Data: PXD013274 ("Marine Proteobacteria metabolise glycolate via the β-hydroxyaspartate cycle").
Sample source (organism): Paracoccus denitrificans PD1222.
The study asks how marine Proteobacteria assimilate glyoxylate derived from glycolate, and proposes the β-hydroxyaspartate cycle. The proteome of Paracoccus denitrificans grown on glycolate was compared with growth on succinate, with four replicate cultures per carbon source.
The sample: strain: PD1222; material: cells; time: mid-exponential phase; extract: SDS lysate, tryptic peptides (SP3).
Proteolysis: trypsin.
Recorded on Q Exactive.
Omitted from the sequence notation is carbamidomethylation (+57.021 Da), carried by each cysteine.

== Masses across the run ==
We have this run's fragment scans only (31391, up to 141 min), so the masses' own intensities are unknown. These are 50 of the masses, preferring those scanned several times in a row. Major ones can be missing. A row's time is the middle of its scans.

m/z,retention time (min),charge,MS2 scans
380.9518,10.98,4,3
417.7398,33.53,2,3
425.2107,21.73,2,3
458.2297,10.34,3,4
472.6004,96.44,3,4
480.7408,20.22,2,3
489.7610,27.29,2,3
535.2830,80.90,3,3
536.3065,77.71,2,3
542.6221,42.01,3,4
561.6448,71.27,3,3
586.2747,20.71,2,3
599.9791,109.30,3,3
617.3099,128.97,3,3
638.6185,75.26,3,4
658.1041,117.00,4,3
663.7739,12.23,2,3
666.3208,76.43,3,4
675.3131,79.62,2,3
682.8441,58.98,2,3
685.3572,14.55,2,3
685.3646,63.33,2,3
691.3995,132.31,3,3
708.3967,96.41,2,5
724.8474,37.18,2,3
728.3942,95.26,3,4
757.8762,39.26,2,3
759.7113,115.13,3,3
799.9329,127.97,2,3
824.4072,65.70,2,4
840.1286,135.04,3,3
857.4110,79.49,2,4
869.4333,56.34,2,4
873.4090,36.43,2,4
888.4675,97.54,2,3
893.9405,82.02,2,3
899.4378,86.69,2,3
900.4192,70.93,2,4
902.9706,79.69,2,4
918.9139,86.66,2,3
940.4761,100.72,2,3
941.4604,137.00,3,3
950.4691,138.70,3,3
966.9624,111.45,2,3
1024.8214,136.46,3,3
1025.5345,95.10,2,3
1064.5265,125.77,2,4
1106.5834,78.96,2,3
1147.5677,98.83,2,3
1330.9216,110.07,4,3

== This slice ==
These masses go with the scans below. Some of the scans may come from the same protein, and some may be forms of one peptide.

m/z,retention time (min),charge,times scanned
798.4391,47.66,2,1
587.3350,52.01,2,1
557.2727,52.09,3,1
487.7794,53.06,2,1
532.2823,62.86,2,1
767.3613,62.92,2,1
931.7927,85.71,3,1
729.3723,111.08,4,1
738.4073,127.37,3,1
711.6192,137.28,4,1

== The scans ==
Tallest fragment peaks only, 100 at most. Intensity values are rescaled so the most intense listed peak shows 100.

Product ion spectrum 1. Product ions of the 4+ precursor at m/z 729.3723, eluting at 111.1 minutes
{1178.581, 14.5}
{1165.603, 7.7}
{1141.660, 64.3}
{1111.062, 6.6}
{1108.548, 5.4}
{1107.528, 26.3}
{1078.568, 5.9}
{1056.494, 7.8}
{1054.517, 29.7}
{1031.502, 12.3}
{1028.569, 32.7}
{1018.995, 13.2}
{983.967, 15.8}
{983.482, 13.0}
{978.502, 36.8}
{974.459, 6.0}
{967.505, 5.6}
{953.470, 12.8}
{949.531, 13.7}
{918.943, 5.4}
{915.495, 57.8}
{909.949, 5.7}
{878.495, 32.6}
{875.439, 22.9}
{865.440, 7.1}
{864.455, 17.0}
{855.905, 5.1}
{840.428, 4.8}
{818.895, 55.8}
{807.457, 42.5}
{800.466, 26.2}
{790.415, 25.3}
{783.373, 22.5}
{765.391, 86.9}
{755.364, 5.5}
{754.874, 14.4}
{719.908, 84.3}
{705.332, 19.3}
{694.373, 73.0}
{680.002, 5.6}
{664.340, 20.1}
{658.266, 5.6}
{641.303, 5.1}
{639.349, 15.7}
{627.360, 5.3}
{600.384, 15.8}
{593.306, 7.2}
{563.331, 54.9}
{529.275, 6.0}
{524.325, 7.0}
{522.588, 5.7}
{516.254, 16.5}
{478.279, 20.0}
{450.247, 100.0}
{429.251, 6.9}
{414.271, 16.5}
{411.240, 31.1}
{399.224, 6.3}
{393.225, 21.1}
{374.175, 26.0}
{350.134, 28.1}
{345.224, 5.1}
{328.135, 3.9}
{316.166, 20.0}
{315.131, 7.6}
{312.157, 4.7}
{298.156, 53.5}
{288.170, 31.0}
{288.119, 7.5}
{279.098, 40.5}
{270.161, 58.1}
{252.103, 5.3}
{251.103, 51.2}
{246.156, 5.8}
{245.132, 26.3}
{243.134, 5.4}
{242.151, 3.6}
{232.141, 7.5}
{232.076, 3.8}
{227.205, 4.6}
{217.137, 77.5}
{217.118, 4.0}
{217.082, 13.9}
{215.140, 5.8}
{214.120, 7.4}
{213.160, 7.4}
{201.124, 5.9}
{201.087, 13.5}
Labelled peaks: 246.156 y_2 +AR | 393.225 y_3 +F | 450.247 y_4 +G | 563.331 y_5 +L | 694.373 y_6 +M | 807.457 y_7 +L | 878.495 y_8 +A | 949.531 y_9 +A | 1078.568 y_10 +E | 1165.603 y_11 +S | 399.224 b_4 | 1056.494 b_11 | 641.303 b_14++ +PGA | 705.332 b_15++ +Q | 754.874 b_16++ +V | 783.373 b_17++ +G | 522.588 b_17+++ | 818.895 b_18++ +A | 875.439 b_19++ +I | 918.943 b_20++ +S | 983.482 b_21++ +E | 1018.995 b_22++ +A | 1054.517 b_23++ +A | 1111.062 b_24++ +L | 978.502 y_20-H2O++ | 909.949 b_20-H2O++ | 974.459 b_21-H2O++ | 242.151 internal GAI | 288.119 internal SEA | 429.251 internal ALML
Sequence: VALDPGHGGHDPGAQVGAISEAALMLGFAR, 99%

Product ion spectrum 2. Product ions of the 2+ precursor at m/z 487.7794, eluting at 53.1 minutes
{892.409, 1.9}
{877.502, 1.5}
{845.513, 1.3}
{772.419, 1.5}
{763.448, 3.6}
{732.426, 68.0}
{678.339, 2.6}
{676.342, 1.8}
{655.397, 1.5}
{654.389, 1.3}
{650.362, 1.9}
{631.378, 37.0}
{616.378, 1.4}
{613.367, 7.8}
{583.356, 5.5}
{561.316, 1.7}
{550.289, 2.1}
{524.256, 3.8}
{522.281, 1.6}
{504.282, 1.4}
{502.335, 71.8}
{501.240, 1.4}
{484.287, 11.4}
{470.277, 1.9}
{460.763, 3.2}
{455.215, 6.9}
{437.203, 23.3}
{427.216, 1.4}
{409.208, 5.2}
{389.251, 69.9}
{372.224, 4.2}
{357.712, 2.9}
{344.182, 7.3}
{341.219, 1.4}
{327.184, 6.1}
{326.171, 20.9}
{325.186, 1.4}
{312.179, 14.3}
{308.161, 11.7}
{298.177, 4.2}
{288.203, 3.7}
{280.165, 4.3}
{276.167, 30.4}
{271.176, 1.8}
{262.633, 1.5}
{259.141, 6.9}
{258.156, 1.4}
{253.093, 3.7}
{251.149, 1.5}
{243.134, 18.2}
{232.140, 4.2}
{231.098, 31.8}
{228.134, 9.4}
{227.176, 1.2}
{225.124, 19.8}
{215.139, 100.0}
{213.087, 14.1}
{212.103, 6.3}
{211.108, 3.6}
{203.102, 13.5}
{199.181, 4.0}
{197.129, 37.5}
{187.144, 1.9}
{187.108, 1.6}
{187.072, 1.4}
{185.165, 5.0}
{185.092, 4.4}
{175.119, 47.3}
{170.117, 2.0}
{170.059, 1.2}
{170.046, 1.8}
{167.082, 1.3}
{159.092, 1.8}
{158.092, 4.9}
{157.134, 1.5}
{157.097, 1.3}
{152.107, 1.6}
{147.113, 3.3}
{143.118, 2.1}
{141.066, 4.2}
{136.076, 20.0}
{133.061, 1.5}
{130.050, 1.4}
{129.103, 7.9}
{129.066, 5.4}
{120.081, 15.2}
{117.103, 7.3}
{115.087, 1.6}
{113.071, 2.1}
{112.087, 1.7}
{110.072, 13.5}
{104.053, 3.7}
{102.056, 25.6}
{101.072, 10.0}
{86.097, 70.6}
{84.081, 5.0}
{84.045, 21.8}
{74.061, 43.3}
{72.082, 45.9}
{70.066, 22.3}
Labelled peaks: 175.119 y_1 +R | 276.167 y_2 +T | 389.251 y_3 +L | 502.335 y_4 +I | 631.378 y_5 +E | 732.426 y_6 +T | 845.513 y_7 +L | 243.134 b_2 +EL | 344.182 b_3 +T | 158.092 y_1-NH3 | 258.156 y_2-H2O | 259.141 y_2-NH3 | 372.224 y_3-NH3 | 613.367 y_5-H2O | 357.712 y_6-H2O++ | 225.124 b_2-H2O | 326.171 b_3-H2O | 455.215 b_4-H2O | 102.056 a_1 | 215.139 a_2 | 199.181 internal IL-CO | 203.102 internal TE-CO | 213.087 internal TE-H2O | 227.176 internal IL | 231.098 internal TE | 74.061 immonium T | 84.045 immonium E-H2O | 86.097 immonium L/I | 112.087 immonium R-NH3
Sequence: ELTEILTR, 99%

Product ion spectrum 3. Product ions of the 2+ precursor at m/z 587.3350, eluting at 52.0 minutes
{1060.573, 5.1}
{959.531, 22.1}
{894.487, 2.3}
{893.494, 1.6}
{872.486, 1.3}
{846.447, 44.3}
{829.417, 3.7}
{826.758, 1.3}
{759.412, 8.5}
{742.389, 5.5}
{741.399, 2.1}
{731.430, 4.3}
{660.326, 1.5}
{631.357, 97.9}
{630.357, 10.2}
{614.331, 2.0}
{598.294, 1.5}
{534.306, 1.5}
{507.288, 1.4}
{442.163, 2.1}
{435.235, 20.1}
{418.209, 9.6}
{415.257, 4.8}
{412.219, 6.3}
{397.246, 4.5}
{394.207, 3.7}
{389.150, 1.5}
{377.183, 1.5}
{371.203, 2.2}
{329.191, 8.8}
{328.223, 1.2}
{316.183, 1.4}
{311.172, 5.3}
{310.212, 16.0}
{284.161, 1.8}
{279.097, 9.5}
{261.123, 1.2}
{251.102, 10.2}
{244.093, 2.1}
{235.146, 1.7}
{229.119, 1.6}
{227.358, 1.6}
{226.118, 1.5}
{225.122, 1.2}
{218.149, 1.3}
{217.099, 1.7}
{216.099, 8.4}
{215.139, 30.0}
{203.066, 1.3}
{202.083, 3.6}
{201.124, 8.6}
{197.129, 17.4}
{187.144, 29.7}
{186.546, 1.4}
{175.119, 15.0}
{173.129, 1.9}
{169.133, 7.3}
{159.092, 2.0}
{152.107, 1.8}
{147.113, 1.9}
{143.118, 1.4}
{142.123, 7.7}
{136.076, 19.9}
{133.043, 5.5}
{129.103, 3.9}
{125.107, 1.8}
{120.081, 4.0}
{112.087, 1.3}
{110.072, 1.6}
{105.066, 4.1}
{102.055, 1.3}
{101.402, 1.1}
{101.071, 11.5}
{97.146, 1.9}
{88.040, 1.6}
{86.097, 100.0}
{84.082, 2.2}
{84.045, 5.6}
Labelled peaks: 175.119 y_1 +R | 435.235 y_3 +PY | 534.306 y_4 +V | 631.357 y_5 +P | 316.183 y_5++ | 759.412 y_6 +Q | 846.447 y_7 +S | 959.531 y_8 +I | 1060.573 y_9 +T | 215.139 b_2 +LT | 328.223 b_3 +I | 415.257 b_4 +S | 418.209 y_3-NH3 | 614.331 y_5-NH3 | 742.389 y_6-NH3 | 829.417 y_7-NH3 | 197.129 b_2-H2O | 310.212 b_3-H2O | 397.246 b_4-H2O | 187.144 a_2 | 173.129 internal IS-CO | 201.124 internal IS | 216.099 internal SQ | 226.118 internal QP | 261.123 internal PY | 412.219 internal SQPV | 84.045 immonium Q-NH3 | 86.097 immonium L/I | 101.071 immonium Q | 112.087 immonium R-NH3 | 136.076 immonium Y | 217.099 internal SQ M+1
Sequence: LTISQPVPYR, 99%

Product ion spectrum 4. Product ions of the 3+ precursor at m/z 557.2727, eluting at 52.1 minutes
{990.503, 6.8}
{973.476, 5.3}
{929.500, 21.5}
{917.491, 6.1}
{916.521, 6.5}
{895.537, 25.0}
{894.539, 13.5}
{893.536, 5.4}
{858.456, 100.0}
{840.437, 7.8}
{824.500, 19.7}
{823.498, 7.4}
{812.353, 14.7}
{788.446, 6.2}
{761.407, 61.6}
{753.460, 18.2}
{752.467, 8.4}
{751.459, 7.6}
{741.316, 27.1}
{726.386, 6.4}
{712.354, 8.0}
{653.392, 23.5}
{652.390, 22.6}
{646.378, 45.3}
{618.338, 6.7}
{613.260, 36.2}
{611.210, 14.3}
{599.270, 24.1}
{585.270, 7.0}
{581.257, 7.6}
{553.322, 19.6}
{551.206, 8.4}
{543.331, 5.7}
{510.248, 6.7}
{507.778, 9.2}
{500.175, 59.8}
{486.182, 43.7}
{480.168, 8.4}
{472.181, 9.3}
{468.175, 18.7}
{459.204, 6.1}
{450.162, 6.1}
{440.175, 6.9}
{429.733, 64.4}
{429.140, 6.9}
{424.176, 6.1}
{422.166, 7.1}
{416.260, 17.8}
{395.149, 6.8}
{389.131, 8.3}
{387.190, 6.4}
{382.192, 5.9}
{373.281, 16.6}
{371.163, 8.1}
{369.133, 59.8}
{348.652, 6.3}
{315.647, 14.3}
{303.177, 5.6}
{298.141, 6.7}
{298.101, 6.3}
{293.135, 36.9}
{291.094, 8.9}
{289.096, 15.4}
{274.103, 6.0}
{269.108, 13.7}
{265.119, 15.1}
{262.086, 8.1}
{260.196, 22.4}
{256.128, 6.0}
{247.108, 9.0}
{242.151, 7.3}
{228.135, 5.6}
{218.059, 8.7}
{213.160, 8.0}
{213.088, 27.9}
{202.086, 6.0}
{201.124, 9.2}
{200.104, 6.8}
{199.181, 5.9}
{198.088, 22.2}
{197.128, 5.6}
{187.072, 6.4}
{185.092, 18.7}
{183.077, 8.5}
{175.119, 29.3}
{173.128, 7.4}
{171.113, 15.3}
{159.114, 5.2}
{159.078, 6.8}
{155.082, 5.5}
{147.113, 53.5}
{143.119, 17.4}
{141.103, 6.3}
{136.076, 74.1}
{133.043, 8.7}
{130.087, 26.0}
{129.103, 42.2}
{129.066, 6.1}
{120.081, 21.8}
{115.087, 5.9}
Labelled peaks: 147.113 y_1 +K | 260.196 y_2 +I | 373.281 y_3 +I | 646.378 y_6 +GTD | 761.407 y_7 +D | 858.456 y_8 +P | 429.733 y_8++ | 929.500 y_9 +A | 369.133 b_3 +ACH | 500.175 b_4 +M | 613.260 b_5 +I | 741.316 b_6 +Q | 371.163 b_6++ | 812.353 b_7 +A | 129.103 y_1-H2O | 130.087 y_1-NH3 | 840.437 y_8-H2O | 472.181 a_4 | 274.103 internal DGT | 382.192 internal HMI | 387.190 internal GTDI | 389.131 internal DGTD | 429.140 internal CHM | 486.182 internal PDGTD | 510.248 internal HMIQ | 599.270 internal PDGTDI | 133.043 immonium C(cam)
Sequence: ACHMIQAPDGTDIIK, 99%

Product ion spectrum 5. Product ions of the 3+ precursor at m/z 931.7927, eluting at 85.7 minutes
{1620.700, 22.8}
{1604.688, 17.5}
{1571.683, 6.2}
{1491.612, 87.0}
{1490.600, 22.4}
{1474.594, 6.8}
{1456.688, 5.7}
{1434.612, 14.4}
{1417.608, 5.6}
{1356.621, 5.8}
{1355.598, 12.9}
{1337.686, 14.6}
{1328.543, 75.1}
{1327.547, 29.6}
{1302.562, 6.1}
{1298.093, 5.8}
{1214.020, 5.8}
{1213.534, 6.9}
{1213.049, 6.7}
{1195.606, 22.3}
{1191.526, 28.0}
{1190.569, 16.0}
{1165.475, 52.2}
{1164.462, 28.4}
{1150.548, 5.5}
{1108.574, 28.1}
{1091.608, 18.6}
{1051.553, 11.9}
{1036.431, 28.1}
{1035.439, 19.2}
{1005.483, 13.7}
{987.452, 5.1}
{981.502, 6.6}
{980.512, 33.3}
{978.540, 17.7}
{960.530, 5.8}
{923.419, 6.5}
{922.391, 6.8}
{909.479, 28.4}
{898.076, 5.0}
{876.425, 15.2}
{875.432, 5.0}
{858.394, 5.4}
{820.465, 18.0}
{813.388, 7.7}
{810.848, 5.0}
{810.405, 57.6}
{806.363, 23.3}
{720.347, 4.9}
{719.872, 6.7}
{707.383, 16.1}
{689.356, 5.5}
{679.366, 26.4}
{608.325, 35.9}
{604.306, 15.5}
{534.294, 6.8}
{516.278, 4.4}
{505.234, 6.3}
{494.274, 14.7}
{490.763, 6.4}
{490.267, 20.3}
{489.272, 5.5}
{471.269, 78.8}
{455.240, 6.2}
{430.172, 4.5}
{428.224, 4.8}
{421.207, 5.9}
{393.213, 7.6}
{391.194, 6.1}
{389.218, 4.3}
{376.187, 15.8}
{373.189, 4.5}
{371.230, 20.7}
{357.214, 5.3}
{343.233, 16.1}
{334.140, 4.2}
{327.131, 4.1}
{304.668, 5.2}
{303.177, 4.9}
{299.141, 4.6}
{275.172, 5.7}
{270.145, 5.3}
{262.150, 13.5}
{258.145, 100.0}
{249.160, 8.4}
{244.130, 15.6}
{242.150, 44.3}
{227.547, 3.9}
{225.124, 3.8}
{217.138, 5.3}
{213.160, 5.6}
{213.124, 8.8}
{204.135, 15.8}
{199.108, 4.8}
Labelled peaks: 303.177 y_3 +GAR | 471.269 y_5 +PA | 304.668 y_6++ +H | 679.366 y_7 +A | 810.405 y_8 +M | 909.479 y_9 +V | 455.240 y_9++ | 980.512 y_10 +A | 490.763 y_10++ | 1051.553 y_11 +A | 1108.574 y_12 +G | 1195.606 y_13 +S | 1456.688 y_15 +TC | 1571.683 y_16 +D | 987.452 y_20++ | 1150.548 y_24++ | 244.130 b_3 +SGV | 357.214 b_4 +I | 494.274 b_5 +H | 608.325 b_7 +GG | 707.383 b_8 +V | 820.465 b_9 +I | 978.540 b_11 +SA | 1091.608 b_12 +L | 1337.686 b_14 +MD | 719.872 b_15++ +T | 960.530 b_11-H2O | 242.150 internal AAV | 373.189 internal AAVM
Sequence: SGVIHGGVISALMDTCSGAAVMAHPAGAR, 99%
Probably co-isolated: TGVIYYENDSDVNESR (2+, m/z 930.91): 258.145 b_3 | 262.150 y_2 | 371.230 b_4 | 391.194 y_3 | 505.234 y_4 | 534.294 b_5 | 604.306 y_5 | 806.363 y_7 | 1035.439 y_9 | 1327.547 y_11 | 1490.600 y_12

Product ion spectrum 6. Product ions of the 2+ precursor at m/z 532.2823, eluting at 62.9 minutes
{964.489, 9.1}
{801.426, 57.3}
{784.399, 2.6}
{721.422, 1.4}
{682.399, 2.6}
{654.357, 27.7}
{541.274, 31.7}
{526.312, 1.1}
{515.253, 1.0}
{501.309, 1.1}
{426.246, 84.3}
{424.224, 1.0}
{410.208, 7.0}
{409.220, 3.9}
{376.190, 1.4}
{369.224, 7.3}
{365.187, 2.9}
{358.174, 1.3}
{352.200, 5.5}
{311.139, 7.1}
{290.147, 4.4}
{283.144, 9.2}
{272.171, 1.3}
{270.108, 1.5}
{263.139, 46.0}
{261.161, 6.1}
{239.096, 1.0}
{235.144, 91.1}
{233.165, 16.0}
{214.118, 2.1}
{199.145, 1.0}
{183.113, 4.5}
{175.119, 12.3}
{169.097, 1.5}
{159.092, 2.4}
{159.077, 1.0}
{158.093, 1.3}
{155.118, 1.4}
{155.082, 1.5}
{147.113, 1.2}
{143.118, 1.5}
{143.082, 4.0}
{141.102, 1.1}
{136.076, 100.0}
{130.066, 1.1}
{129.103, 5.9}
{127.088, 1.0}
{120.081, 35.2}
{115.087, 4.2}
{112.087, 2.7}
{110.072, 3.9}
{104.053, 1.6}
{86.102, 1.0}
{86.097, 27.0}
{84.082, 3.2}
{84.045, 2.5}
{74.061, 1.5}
Labelled peaks: 175.119 y_1 +R | 272.171 y_2 +P | 369.224 y_3 +P | 426.246 y_4 +G | 541.274 y_5 +D | 654.357 y_6 +L | 801.426 y_7 +F | 964.489 y_8 +Y | 263.139 b_2 +VY | 410.208 b_3 +F | 158.093 y_1-NH3 | 352.200 y_3-NH3 | 409.220 y_4-NH3 | 784.399 y_7-NH3 | 235.144 a_2 | 127.088 internal GP-CO | 155.082 internal GP | 233.165 internal FL-CO | 261.161 internal FL | 270.108 internal DGP | 283.144 internal YF-CO | 311.139 internal YF | 376.190 internal FLD | 424.224 internal YFL | 86.097 immonium L/I | 112.087 immonium R-NH3 | 120.081 immonium F | 136.076 immonium Y
Sequence: VYFLDGPPR, 99%

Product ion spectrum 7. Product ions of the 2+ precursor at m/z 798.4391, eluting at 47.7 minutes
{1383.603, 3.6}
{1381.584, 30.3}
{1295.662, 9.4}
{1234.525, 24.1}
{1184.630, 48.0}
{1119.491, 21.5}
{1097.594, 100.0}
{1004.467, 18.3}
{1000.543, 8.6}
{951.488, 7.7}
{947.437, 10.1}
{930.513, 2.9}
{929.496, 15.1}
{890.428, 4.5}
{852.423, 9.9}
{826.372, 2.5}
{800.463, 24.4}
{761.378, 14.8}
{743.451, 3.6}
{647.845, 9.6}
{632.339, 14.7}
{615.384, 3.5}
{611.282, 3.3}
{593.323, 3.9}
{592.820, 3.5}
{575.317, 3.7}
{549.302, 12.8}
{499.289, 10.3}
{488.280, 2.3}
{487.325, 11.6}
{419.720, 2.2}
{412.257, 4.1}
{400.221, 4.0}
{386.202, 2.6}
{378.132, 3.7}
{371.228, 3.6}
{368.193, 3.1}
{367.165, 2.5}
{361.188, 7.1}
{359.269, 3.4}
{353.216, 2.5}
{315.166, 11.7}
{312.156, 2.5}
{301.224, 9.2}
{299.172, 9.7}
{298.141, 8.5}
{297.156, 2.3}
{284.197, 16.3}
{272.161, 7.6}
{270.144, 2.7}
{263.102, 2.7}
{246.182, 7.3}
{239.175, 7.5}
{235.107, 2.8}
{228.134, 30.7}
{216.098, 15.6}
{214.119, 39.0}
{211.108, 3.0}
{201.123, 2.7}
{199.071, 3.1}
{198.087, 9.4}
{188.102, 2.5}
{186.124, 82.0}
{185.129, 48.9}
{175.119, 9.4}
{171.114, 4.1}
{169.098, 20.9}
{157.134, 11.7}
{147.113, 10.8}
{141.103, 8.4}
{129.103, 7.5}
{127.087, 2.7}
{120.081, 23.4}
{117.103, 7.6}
Labelled peaks: 147.113 y_1 +K | 246.182 y_2 +V | 359.269 y_3 +L | 487.325 y_5 +GA | 615.384 y_6 +Q | 800.463 y_9 +GGA | 1000.543 y_11 +AE | 1097.594 y_12 +P | 549.302 y_12++ | 1184.630 y_13 +S | 592.820 y_13++ | 185.129 b_2 +LA | 284.197 b_3 +V | 412.257 b_4 +Q | 499.289 b_5 +S | 129.103 y_1-H2O | 1295.662 y_14-NH3 | 647.845 y_14-H2O++ | 157.134 a_2 | 297.156 internal VQS-H2O | 298.141 internal PAE | 299.172 internal AVQ | 315.166 internal VQS | 386.202 internal AVQS | 593.323 y_13++ M+1
Sequence: LAVQSPAEGGAQGALVK, 99%

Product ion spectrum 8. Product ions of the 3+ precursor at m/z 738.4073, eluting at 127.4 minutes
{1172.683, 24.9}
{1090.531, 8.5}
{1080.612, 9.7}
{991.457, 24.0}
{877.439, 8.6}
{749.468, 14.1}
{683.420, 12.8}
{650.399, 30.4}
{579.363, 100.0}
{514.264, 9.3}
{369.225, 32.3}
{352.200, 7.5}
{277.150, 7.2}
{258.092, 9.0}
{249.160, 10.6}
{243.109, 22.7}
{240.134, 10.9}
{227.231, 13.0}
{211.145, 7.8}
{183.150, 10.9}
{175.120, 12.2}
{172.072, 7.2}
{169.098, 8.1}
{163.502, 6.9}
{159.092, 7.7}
Labelled peaks: 175.120 y_1 +R | 369.225 y_3 +PP | 579.363 y_5 +PL | 650.399 y_6 +A | 749.468 y_7 +V | 1172.683 y_12 | 172.072 b_2 +GN | 243.109 b_3 +A | 514.264 b_6 +LSA | 352.200 y_3-NH3 | 169.098 internal PA | 183.150 internal LP-CO | 211.145 internal LP | 240.134 internal PAA | 159.092 immonium W
Sequence: GNALSALWDLPSPAAVAPLPPR, 90%

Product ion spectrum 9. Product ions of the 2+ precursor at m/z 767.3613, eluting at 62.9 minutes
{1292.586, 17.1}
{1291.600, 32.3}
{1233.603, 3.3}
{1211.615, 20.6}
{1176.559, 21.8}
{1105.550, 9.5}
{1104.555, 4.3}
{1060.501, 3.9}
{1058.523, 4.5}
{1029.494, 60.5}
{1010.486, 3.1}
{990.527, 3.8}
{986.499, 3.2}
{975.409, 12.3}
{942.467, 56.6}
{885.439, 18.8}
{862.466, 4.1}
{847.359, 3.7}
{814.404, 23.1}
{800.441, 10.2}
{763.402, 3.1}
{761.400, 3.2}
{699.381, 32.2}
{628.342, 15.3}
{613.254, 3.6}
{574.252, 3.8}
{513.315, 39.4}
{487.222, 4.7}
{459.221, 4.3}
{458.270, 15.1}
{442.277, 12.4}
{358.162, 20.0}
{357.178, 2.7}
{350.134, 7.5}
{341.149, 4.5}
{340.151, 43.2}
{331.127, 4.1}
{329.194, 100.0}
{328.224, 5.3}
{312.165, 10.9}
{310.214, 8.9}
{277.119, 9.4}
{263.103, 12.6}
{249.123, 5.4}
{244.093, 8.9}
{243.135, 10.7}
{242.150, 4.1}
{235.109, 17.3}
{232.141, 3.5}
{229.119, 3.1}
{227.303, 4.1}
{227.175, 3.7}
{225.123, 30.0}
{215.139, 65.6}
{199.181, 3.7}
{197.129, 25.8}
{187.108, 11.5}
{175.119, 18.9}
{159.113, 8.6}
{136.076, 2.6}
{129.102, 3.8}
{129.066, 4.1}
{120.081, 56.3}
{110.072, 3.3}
Labelled peaks: 175.119 y_1 +R | 232.141 y_2 +G | 329.194 y_3 +P | 442.277 y_4 +L | 513.315 y_5 +A | 628.342 y_6 +D | 699.381 y_7 +A | 814.404 y_8 +D | 885.439 y_9 +A | 942.467 y_10 +G | 1029.494 y_11 +S | 1176.559 y_12 +F | 1291.600 y_13 +D | 243.135 b_2 +EI | 358.162 b_3 +D | 312.165 y_3-NH3 | 225.123 b_2-H2O | 340.151 b_3-H2O | 487.222 b_4-H2O | 574.252 b_5-H2O | 215.139 a_2 | 129.066 internal GA | 229.119 internal ID | 235.109 internal FS | 244.093 internal GAD | 263.103 internal DF | 331.127 internal SGAD | 350.134 internal DFS | 120.081 immonium F
Sequence: EIDFSGADADALPGR, 99%

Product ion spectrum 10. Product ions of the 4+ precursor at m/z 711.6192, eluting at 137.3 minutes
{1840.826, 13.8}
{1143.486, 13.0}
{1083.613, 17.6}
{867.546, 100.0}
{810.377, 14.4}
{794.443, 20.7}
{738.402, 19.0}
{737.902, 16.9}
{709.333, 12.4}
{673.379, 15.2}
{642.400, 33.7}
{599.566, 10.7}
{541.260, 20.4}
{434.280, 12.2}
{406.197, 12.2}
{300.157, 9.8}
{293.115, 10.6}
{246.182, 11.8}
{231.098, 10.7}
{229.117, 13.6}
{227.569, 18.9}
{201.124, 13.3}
Labelled peaks: 246.182 y_2 +VK | 642.400 y_5 +PWL | 867.546 y_7 +PK | 434.280 y_7++ | 1083.613 y_9 +TD | 673.379 y_11++ +YV | 737.902 y_12++ +E | 794.443 y_13++ +I | 541.260 b_5 | 1143.486 b_10 | 709.333 b_6-H2O | 810.377 b_7-H2O | 201.124 internal VT | 229.117 internal DL | 231.098 internal TE | 293.115 internal EY | 300.157 internal ADL | 406.197 internal IEY | 738.402 y_12++ M+1
Sequence: NPDLTWTEADLIEYVTDPKPWLVK, 90%

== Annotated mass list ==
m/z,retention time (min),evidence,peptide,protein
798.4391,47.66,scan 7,LAVQSPAEGGAQGALVK,N-acetylmuramoyl-L-alanine amidase (A1B320)
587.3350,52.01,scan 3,LTISQPVPYR,N-acetylmuramoyl-L-alanine amidase (A1B320)
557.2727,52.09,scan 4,ACHMIQAPDGTDIIK,cycA
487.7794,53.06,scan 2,ELTEILTR,N-acetylmuramoyl-L-alanine amidase (A1B320)
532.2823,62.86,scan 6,VYFLDGPPR,N-acetylmuramoyl-L-alanine amidase (A1B320)
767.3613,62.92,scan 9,EIDFSGADADALPGR,N-acetylmuramoyl-L-alanine amidase (A1B320)
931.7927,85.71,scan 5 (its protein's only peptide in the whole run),SGVIHGGVISALMDTCSGAAVMAHPAGAR,Thioesterase domain-containing protein (A1B605) (rests on one peptide)
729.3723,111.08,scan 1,VALDPGHGGHDPGAQVGAISEAALMLGFAR,N-acetylmuramoyl-L-alanine amidase (A1B320)
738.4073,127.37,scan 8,GNALSALWDLPSPAAVAPLPPR,N-acetylmuramoyl-L-alanine amidase (A1B320)
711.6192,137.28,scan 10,NPDLTWTEADLIEYVTDPKPWLVK,cycA

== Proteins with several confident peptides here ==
- Scans 1, 2, 3, 6, 7, 8 and 9: 7 peptides of N-acetylmuramoyl-L-alanine amidase (Pden_1817, A1B320). These scans cover residues 53-71, 78-92, 122-138, 153-174 and 183-220 of its 411 residues.
- Scans 4 and 10: 2 peptides of Cytochrome c-550 (cycA, P00096). These scans cover residues 37-51 and 86-109 of its 155 residues.